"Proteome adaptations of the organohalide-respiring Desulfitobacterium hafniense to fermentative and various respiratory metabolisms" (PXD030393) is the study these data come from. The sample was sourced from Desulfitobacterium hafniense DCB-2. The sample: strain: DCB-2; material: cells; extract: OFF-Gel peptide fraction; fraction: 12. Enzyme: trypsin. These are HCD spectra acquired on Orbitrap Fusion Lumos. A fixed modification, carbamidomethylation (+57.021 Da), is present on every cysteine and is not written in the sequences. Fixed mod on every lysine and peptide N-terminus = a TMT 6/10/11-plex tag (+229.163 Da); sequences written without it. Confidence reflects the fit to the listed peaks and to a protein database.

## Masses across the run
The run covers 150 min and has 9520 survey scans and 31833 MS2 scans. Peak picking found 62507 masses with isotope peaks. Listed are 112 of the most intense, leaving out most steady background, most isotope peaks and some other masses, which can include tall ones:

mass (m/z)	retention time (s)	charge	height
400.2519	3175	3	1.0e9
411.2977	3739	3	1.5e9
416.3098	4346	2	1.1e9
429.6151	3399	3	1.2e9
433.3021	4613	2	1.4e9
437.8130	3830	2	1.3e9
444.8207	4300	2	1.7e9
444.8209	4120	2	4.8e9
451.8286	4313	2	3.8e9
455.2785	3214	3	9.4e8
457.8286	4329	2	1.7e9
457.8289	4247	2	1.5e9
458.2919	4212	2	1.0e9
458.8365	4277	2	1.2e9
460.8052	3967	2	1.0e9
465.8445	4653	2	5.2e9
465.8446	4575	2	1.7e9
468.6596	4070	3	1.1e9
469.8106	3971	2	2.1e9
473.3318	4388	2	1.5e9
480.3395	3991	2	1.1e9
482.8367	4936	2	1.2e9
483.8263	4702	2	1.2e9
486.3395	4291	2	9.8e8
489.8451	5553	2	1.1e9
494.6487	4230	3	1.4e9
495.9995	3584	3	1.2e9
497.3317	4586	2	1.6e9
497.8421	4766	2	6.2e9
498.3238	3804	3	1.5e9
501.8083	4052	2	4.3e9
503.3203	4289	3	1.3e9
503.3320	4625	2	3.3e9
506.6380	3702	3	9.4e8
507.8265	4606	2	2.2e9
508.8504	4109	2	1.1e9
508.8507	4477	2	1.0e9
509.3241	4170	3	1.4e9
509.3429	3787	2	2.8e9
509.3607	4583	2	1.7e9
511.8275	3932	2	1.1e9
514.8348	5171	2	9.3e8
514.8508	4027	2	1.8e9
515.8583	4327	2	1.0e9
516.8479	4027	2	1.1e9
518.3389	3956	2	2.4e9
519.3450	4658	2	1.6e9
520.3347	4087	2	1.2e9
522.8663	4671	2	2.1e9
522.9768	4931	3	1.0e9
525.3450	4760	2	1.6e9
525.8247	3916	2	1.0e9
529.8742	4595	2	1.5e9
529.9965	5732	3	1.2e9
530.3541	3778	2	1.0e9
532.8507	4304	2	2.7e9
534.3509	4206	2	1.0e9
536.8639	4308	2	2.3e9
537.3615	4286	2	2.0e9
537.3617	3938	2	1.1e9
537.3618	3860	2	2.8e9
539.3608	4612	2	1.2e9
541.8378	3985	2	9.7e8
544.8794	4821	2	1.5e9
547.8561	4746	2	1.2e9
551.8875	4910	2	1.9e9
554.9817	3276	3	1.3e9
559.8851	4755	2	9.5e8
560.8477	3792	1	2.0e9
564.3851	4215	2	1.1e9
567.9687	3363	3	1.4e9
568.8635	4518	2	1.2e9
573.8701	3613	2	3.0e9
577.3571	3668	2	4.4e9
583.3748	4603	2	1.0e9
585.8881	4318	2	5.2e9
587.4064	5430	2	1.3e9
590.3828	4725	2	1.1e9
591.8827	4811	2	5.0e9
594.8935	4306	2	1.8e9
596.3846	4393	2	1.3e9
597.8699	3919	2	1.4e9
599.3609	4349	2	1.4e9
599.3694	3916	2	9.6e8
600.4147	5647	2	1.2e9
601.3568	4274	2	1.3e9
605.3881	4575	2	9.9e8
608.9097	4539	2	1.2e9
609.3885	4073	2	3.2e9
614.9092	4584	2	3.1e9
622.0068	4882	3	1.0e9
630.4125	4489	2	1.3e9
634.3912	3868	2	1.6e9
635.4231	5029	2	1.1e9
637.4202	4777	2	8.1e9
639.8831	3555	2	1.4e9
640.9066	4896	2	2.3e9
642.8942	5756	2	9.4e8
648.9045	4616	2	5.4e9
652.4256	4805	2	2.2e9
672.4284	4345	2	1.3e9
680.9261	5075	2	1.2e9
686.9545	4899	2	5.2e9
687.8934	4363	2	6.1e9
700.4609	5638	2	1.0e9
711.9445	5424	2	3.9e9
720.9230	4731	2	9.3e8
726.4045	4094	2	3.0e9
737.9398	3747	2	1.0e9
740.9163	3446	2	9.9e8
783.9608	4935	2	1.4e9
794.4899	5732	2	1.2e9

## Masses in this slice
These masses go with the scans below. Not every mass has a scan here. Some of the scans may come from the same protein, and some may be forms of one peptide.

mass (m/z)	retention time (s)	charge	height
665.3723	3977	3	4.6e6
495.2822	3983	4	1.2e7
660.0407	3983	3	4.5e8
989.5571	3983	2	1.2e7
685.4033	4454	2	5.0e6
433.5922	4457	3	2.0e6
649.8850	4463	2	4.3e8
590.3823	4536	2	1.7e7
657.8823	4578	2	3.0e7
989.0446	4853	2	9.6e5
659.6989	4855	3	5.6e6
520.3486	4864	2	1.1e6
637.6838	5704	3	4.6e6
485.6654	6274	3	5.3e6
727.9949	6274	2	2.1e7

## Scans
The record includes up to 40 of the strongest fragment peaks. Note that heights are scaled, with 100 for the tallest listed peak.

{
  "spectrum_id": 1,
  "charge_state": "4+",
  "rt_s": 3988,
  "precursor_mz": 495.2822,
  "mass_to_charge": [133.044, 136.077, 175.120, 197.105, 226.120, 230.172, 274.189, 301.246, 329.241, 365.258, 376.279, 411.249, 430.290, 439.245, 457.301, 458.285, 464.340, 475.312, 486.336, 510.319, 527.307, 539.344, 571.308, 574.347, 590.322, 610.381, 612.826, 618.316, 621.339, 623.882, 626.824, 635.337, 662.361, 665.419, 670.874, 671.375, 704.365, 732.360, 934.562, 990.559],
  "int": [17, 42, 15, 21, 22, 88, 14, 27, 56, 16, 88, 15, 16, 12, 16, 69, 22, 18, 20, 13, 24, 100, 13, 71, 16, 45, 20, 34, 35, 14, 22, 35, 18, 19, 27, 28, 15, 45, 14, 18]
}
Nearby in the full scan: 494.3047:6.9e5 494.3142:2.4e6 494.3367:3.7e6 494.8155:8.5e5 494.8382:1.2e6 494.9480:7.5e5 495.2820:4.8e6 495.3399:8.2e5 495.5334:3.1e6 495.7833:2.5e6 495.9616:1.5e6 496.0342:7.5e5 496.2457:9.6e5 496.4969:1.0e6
Assigned peaks: y2 539.344 | y1 376.279 | whole tag 230.172 | y8²⁺ 574.347 | b2 458.285 | b1 329.241 | y3 610.381 | b4 732.360 | imm Y 136.077 | b9²⁺ 635.337 | b3 618.316 | a1 301.246 | internal PQ 226.120 | b9-NH3²⁺ 626.824 | imm C(cam) 133.044 | a3 590.322 | a2 430.290 | a4 704.365 | y9²⁺ 623.882 | y6 934.562 | b8²⁺ 571.308 | internal GRPQ 439.245
ID: VECNVGRPQVAYK
Probability: 99%
From: Elongation factor G (fusA, B8G1W3)

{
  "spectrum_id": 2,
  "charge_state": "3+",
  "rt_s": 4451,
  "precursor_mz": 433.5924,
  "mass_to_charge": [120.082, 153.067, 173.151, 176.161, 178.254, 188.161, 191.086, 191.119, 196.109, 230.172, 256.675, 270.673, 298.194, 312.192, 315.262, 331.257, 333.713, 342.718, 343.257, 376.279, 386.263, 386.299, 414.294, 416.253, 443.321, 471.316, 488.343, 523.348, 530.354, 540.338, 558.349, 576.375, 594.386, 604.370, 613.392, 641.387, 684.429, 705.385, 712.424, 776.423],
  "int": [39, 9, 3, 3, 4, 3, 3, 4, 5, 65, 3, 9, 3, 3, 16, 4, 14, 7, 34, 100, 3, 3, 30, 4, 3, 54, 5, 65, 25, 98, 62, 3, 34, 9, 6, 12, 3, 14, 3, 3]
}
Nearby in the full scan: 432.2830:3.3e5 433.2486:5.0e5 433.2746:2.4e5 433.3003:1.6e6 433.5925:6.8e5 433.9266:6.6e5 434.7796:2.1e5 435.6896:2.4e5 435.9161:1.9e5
Assigned peaks: y1 376.279 | b4-H2O 540.338 | whole tag 230.172 | y2 523.348 | b4 558.349 | b3 471.316 | imm F 120.082 | b1 343.257 | y3 594.386 | b2 414.294 | a4 530.354 | a1 315.262 | b5 705.385 | b5-CH4SO 641.387 | a2 386.299 | b6 776.423 | b6-CH4SO 712.424 | y3-H2O 576.375 | a3 443.321
ID: IAGSM[+15.9949]AFK
Probability: 99%
From: Elongation factor G (fusA, B8G1W3)

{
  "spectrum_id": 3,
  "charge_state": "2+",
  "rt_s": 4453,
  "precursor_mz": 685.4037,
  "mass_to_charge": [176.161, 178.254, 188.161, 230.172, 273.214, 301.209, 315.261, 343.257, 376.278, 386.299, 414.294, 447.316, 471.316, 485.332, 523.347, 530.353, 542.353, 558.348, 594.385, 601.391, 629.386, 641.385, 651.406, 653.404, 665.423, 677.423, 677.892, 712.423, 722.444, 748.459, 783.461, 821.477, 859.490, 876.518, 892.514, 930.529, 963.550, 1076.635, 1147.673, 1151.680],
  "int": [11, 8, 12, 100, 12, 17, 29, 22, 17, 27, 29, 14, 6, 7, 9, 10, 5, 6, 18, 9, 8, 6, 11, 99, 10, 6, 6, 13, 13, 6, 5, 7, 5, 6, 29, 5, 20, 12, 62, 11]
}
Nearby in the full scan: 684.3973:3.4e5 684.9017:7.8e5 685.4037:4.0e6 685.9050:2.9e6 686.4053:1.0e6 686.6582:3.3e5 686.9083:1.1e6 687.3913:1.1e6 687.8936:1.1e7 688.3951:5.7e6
Relative to scan 2, the neutral mass is about 71.04 Da heavier. Shared peaks include scan 2's b1, b2, b3 and b4. Moved by the same mass: that scan's y1 to 447.316 (y2 here), y2 to 594.385 (y3 here), y3 to 665.423 (y4 here).
Assigned peaks: whole tag 230.172 | prec-CH4SO²⁺ 653.404 | b2 414.294 | y7-CH4SO 892.514 | a1 315.261 | a2 386.299 | b1 343.257 | y8-CH4SO 963.550 | y3 594.385 | y2 447.316 | b6-CH4SO 712.423 | y4 665.423 | a4 530.353 | b3 471.316 | b4 558.348 | y5-CH4SO 748.459 | b5-CH4SO 641.385 | b7-CH4SO 859.490
ID: IAGSM[+15.9949]AFKA
Probability: 99%
From: Elongation factor G (fusA, B8G1W3)

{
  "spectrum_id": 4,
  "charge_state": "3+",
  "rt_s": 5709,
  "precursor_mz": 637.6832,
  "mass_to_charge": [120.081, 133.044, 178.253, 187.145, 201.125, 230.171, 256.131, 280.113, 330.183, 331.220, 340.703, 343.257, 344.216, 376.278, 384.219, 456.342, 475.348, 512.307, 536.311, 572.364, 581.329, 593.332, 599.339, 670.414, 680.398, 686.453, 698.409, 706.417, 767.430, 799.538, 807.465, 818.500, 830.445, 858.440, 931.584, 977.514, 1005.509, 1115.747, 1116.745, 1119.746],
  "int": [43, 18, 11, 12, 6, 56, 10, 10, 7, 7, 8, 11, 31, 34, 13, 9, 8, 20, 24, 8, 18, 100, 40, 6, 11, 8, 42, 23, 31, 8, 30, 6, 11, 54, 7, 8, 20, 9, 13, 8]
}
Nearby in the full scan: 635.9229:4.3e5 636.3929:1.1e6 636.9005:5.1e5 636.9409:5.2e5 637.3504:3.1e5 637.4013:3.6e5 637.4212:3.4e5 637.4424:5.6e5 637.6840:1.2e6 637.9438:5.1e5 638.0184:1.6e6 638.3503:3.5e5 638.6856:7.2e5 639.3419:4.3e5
Assigned peaks: y3 593.332 | whole tag 230.171 | b6 858.440 | imm F 120.081 | b5 698.409 | b4 599.339 | y1 376.278 | b1 344.216 | y5 807.465 | y2 536.311 | y4 706.417 | b7 1005.509 | b3 512.307 | b4-H2O 581.329 | imm C(cam) 133.044 | b5-H2O 680.398 | a6 830.445 | internal PAS 256.131 | a7 977.514 | a5 670.414 | internal VT 201.125
ID: NPASVCFVTLGCK
Probability: 99%
From: Threonylcarbamoyladenosine tRNA methylthiotransferase MtaB (Dhaf_4295, B8FUN0)

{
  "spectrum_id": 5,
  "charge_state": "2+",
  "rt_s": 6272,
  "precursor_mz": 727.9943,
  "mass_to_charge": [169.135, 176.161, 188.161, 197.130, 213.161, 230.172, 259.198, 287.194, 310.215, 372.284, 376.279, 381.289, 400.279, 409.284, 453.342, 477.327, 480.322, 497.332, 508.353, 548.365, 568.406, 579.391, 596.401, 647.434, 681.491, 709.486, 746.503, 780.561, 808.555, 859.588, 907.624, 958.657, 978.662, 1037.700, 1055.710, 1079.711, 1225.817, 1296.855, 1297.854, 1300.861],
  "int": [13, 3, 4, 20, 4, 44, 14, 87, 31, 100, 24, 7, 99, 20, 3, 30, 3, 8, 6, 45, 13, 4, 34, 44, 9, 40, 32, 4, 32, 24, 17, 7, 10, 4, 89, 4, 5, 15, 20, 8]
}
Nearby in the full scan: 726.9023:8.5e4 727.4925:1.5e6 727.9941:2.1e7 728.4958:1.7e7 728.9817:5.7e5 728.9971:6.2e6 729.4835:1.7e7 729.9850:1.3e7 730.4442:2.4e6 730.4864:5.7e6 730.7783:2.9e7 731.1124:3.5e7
Assigned peaks: a2 372.284 | b2 400.279 | y8 1055.710 | b1 287.194 | y3 548.365 | y4 647.434 | whole tag 230.172 | b5 709.486 | b4 596.401 | y5 746.503 | b6 808.555 | internal IPV 310.215 | y2 477.327 | y6 859.588 | y1 376.279 | internal PV 197.130 | internal PVLV 409.284 | b7 907.624 | a1 259.198 | internal PV-CO 169.135 | a4 568.406 | b8 978.662 | a5 681.491 | b3 497.332 | y7 958.657 | internal PVLVV 508.353 | internal PVLVVA 579.391 | y8-H2O 1037.700 | internal VL 213.161 | a6 780.561 | b9 1079.711
ID: GIPVLVVATK
Probability: 99%
From: Probable GTP-binding protein EngB (engB, B8FVH0)

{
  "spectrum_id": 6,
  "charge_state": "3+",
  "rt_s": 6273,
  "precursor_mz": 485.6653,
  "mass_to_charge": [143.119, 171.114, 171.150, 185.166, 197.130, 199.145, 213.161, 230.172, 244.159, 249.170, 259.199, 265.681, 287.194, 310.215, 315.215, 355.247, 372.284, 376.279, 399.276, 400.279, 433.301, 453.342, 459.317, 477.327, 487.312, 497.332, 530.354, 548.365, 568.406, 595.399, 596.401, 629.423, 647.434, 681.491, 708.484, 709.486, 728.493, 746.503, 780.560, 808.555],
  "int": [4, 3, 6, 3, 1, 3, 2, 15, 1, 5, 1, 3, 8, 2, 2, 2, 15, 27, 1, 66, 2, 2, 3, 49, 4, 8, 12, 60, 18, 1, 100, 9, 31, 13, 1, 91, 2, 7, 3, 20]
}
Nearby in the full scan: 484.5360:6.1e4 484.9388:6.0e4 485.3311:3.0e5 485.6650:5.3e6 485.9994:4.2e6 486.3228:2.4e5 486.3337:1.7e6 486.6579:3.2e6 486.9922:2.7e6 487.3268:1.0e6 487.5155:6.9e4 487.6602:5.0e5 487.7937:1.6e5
The same neutral mass as scan 5, at another charge and at about the same time. Recurring here: that scan's b4, b5, b6, y1, y2, y3, y4 and y5.
Assigned peaks: b4 596.401 | b5 709.486 | b2 400.279 | y3 548.365 | y2 477.327 | y4 647.434 | y1 376.279 | b6 808.555 | a4 568.406 | whole tag 230.172 | a2 372.284 | a5 681.491 | y3-H2O 530.354 | y4-H2O 629.423 | b1 287.194 | b3 497.332 | y5 746.503 | internal VV-CO 171.150 | internal VA-CO 143.119 | y2-H2O 459.317 | y3-H2O²⁺ 265.681 | internal VV 199.145 | internal VL-CO 185.166 | a6 780.560 | internal VA 171.114 | y5-H2O 728.493 | internal VL 213.161 | y4-H2O²⁺ 315.215 | internal IPV 310.215 | internal PV 197.130 | a1 259.199
ID: GIPVLVVATK
Probability: 99%
From: Probable GTP-binding protein EngB (engB, B8FVH0)

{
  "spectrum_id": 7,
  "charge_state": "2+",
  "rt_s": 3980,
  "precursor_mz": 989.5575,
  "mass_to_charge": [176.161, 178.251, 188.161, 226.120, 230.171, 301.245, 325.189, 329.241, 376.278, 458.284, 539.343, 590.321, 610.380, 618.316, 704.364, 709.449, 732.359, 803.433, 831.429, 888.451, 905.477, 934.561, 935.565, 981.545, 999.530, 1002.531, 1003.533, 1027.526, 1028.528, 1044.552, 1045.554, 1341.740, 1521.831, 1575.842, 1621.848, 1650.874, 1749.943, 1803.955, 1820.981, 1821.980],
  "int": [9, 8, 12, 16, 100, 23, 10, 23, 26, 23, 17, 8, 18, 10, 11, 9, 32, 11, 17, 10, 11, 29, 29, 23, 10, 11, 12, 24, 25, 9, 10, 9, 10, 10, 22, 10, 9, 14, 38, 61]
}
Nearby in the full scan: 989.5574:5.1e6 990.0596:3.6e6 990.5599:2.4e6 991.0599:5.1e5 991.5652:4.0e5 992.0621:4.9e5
The same neutral mass as scan 1, at another charge and at about the same time. The peaks in common include that scan's b1, b2, b3, b4, y1, y2, y3 and y6.
Assigned peaks: whole tag 230.171 | b4 732.359 | y6 iso1 935.565 | y6 934.561 | y1 376.278 | b7-NH3 iso1 1028.528 | b7-NH3 1027.526 | b2 458.284 | a1 301.245 | b1 329.241 | y3 610.380 | b5 831.429 | y2 539.343 | a4 704.364 | a5 803.433 | internal PQV 325.189 | b3 618.316 | b7 iso1 1045.554 | b6 888.451 | b7 1044.552 | y4 709.449 | a3 590.321
ID: VECNVGRPQVAYK
Probability: 99%
From: Elongation factor G (fusA, B8G1W3)

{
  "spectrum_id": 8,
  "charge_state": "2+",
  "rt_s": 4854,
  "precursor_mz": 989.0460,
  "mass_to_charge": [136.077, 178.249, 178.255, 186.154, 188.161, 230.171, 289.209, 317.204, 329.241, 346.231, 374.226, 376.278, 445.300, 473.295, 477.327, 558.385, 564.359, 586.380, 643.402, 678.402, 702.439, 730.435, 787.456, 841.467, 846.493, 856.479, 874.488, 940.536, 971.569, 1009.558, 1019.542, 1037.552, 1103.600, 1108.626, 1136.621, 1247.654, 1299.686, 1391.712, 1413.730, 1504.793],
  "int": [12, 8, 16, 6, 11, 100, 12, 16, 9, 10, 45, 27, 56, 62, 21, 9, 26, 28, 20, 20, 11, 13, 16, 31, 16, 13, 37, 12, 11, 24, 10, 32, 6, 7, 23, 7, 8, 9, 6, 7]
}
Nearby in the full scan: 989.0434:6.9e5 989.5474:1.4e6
Assigned peaks: whole tag 230.171 | b3 473.295 | a3 445.300 | b2 374.226 | b8 874.488 | b9 1037.552 | y5 841.467 | b4 586.380 | y1 376.278 | y3 564.359 | a9 1009.558 | b10 1136.621 | y2 477.327 | y4 678.402 | b5 643.402 | a8 846.493 | b1 317.204 | b7 787.456 | b6 730.435 | b8-H2O 856.479 | a1 289.209 | y6 940.536 | imm Y 136.077 | a6 702.439 | a2 346.231 | b9-H2O 1019.542 | a4 558.385 | y11 1391.712 | b11 1299.686 | a10 1108.626 | y12 1504.793 | y9 1247.654 | b12 1413.730 | y7 1103.600
ID: SGVLGSGSYVYNSTK
Probability: 99%
From: Elongation factor G (fusA, B8G1W3)

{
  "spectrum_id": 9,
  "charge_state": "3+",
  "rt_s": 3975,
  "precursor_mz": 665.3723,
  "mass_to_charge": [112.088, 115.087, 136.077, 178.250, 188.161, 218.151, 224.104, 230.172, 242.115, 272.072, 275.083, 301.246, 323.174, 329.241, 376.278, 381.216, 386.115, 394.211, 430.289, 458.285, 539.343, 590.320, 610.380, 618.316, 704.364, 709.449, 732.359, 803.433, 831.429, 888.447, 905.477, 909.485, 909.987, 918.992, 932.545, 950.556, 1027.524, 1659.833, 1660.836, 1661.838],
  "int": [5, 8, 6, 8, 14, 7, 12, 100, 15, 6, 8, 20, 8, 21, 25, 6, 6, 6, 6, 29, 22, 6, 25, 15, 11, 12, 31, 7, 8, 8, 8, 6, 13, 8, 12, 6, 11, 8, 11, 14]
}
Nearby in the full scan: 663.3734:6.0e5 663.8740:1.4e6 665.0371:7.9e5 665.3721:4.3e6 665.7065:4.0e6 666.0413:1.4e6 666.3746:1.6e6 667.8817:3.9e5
Against scan 7, the neutral mass is about 15.99 Da heavier. The peaks in common include that scan's b3, b4, b5, b6, y1, y2, y3 and y4. Moved by the same mass: scan 7's y6 to 950.556.
Assigned peaks: whole tag 230.172 | b4 732.359 | b2 458.285 | y1 376.278 | y3 610.380 | y2 539.343 | b1 329.241 | a1 301.246 | internal P[+15.9949]Q 242.115 | b3 618.316 | y4 709.449 | b7-NH3 1027.524 | a4 704.364 | b5 831.429 | b6 888.447 | internal CN 275.083 | a5 803.433 | a3 590.320 | a2 430.289 | y6 950.556 | imm Y 136.077 | imm R-NH3 112.088
ID: VECNVGRP[+15.9949]QVAYK
Probability: 75%
Other contenders: none of these 25%
From: Elongation factor G (fusA, B8G1W3), if the peptide is right

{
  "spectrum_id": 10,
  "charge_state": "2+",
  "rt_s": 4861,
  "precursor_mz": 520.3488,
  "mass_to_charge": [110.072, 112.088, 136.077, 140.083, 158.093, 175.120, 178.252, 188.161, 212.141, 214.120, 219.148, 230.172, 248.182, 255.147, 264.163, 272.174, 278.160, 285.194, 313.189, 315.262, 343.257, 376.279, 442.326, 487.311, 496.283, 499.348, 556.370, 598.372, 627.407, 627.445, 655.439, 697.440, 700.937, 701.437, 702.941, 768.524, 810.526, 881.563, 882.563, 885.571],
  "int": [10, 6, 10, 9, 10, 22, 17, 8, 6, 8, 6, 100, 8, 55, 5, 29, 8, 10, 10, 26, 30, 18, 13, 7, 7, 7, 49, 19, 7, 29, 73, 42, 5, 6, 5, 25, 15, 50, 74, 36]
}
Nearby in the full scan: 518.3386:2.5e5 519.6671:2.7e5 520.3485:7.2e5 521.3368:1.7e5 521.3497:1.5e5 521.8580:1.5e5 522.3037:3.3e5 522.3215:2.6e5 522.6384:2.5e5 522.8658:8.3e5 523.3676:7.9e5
Assigned peaks: whole tag 230.172 | b5 655.439 | y2-NH3 255.147 | b4 556.370 | y7 697.440 | b1 343.257 | y2 272.174 | a5 627.445 | a1 315.262 | b6 768.524 | y1 175.120 | y6 598.372 | b2 442.326 | internal VGGV 313.189 | y1-NH3 158.093 | internal VGG 214.120 | b3 499.348 | imm R-NH3 112.088
ID: IVGGVIPR
Probability: 99%
From: Elongation factor G (fusA, B8G1W3)

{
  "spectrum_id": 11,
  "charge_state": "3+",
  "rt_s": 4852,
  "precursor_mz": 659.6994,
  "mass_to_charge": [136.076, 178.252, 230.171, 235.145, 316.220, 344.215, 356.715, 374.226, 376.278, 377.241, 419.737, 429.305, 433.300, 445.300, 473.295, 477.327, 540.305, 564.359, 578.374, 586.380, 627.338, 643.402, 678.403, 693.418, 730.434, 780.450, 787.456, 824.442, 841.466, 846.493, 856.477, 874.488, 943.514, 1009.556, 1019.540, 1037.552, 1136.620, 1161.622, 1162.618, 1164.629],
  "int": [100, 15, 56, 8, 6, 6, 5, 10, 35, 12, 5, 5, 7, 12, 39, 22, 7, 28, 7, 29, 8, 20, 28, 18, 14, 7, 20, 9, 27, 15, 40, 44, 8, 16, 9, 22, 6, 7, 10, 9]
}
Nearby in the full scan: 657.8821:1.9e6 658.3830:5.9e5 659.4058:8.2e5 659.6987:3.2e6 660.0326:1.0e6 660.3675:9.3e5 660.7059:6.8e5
The same neutral mass as scan 8, in a different charge state and at about the same time. Shared peaks include that scan's b8, b9, b10, y1, y2, y3, y4 and y5.
Assigned peaks: imm Y 136.076 | whole tag 230.171 | b8 874.488 | b8-H2O 856.477 | b3 473.295 | y1 376.278 | b4 586.380 | y4 678.403 | y3 564.359 | y5 841.466 | y2 477.327 | b9 1037.552 | b5 643.402 | b7 787.456 | a9 1009.556 | a8 846.493 | b6 730.434 | a3 445.300 | b2 374.226 | y5-NH3 824.442 | b9-H2O 1019.540 | b10 1136.620
ID: SGVLGSGSYVYNSTK
Probability: 99%
From: Elongation factor G (fusA, B8G1W3)

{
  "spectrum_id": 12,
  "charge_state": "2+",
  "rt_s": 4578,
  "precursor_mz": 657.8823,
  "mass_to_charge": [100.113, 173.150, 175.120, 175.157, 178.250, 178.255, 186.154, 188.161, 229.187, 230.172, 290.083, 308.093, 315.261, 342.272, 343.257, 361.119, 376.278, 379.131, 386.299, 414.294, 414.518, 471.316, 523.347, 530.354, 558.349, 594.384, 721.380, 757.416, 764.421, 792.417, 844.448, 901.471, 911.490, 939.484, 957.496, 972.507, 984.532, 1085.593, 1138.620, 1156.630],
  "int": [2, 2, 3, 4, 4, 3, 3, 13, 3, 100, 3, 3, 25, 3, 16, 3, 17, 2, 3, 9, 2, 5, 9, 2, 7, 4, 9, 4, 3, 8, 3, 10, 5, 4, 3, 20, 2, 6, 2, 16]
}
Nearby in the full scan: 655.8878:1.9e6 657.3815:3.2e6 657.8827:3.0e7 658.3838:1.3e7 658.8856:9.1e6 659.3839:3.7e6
Against scan 2, the neutral mass is about 15.99 Da heavier. Recurring here: scan 2's b1, b2, b3, b4, y1, y2 and y3. Shifted by that mass: scan 2's b5 to 721.380, b6 to 792.417.
Assigned peaks: whole tag 230.172 | a1 315.261 | y7 972.507 | y1 376.278 | b1 343.257 | y6 901.471 | b5 721.380 | b2 414.294 | y2 523.347 | b6 792.417 | b4 558.349 | a7 911.490 | b3 471.316 | y3 594.384 | b7 939.484 | y4 757.416 | a6 764.421 | a2 386.299 | y5 844.448 | internal GSM[+31.9898]-H2O 290.083 | internal GSM[+31.9898] 308.093 | internal AGSM[+31.9898] 379.131 | a4 530.354
ID: IAGSM[+31.9898]AFK
Probability: 90%
From: Elongation factor G (fusA, B8G1W3)

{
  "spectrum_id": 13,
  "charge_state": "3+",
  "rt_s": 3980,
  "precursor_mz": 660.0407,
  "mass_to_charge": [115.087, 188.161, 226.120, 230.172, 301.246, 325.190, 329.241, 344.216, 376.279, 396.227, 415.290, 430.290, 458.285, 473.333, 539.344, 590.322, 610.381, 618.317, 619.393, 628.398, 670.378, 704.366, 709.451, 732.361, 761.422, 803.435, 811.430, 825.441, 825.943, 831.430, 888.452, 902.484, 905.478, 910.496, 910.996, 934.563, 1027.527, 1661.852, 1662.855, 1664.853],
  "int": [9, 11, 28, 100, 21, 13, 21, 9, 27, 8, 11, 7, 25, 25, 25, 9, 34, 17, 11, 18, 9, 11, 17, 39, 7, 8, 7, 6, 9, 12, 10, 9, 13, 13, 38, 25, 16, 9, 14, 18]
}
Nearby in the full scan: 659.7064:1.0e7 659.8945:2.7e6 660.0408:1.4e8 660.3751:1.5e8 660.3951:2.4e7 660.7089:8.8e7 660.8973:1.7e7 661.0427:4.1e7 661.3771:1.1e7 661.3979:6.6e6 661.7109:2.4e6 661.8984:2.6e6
Same neutral mass as scan 7, in a different charge state and at about the same time. The peaks in common include scan 7's b4, b5, b6, y1, y2, y3, y4 and y6.
Assigned peaks: whole tag 230.172 | b4 732.361 | y3 610.381 | internal PQ 226.120 | y1 376.279 | y2 539.344 | b2 458.285 | y6 934.563 | b1 329.241 | a1 301.246 | b3 618.317 | y4 709.451 | b7-NH3 1027.527 | internal PQV 325.190 | b5 831.430 | a4 704.366 | b6 888.452 | y12²⁺ iso1 825.943 | a3 590.322 | a5 803.435 | internal PQVA 396.227 | a2 430.290 | y12²⁺ 825.441
ID: VECNVGRPQVAYK
Probability: 99%
From: Elongation factor G (fusA, B8G1W3)

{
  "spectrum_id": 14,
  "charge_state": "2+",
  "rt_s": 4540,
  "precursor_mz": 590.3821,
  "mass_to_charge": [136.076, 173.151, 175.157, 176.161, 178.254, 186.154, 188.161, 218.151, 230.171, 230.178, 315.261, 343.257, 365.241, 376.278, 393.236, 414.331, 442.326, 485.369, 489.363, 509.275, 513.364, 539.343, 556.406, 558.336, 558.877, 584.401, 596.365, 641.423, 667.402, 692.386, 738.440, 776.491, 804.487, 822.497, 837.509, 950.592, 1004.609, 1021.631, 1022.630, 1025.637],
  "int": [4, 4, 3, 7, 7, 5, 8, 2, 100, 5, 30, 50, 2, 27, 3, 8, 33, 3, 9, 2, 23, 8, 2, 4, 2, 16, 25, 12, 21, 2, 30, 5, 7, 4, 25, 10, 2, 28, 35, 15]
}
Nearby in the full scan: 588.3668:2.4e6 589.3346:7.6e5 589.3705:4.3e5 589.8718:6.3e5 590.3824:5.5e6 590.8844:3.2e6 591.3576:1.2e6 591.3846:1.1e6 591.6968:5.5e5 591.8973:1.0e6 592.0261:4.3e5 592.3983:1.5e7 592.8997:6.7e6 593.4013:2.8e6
Assigned peaks: whole tag 230.171 | b1 343.257 | b2 442.326 | a1 315.261 | y5 738.440 | y1 376.278 | y6 837.509 | y3 596.365 | b3 513.364 | y4 667.402 | b4 584.401 | b5 641.423 | y2 539.343 | a2 414.331 | b6 804.487 | a6 776.491 | imm Y 136.076 | a3 485.369 | a4 556.406
ID: LVAAGYK
Probability: 99%
From: Threonylcarbamoyladenosine tRNA methylthiotransferase MtaB (Dhaf_4295, B8FUN0)

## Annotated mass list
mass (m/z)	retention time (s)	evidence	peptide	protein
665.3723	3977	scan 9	VECNVGRP[+15.9949]QVAYK (uncertain)	fusA, if the peptide is right
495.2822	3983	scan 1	VECNVGRPQVAYK	fusA
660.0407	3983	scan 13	VECNVGRPQVAYK	fusA
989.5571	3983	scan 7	VECNVGRPQVAYK	fusA
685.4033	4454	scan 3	IAGSM[+15.9949]AFKA	fusA
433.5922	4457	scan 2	IAGSM[+15.9949]AFK	fusA
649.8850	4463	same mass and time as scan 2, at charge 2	IAGSM[+15.9949]AFK	fusA
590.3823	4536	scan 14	LVAAGYK	Threonylcarbamoyladenosine tRNA methylthiotransferase MtaB (B8FUN0)
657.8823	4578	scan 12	IAGSM[+31.9898]AFK	fusA
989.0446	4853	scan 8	SGVLGSGSYVYNSTK	fusA
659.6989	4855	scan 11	SGVLGSGSYVYNSTK	fusA
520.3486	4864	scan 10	IVGGVIPR	fusA
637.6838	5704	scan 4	NPASVCFVTLGCK	Threonylcarbamoyladenosine tRNA methylthiotransferase MtaB (B8FUN0)
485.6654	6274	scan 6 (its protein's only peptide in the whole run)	GIPVLVVATK	engB (rests on one peptide)
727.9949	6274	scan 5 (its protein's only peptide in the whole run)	GIPVLVVATK	engB (rests on one peptide)

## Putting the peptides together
- Scans 1, 2, 3, 7, 8, 10, 11, 12 and 13: 5 peptides of Elongation factor G (fusA, B8G1W3). These scans cover residues 331-345, 470-482, 527-534 and 582-590 of its 692 residues. Scan 9 may belong here too.
- Scans 4 and 14: 2 peptides of Threonylcarbamoyladenosine tRNA methylthiotransferase MtaB (Dhaf_4295, B8FUN0). These scans cover residues 8-20 and 192-198 of its 439 residues.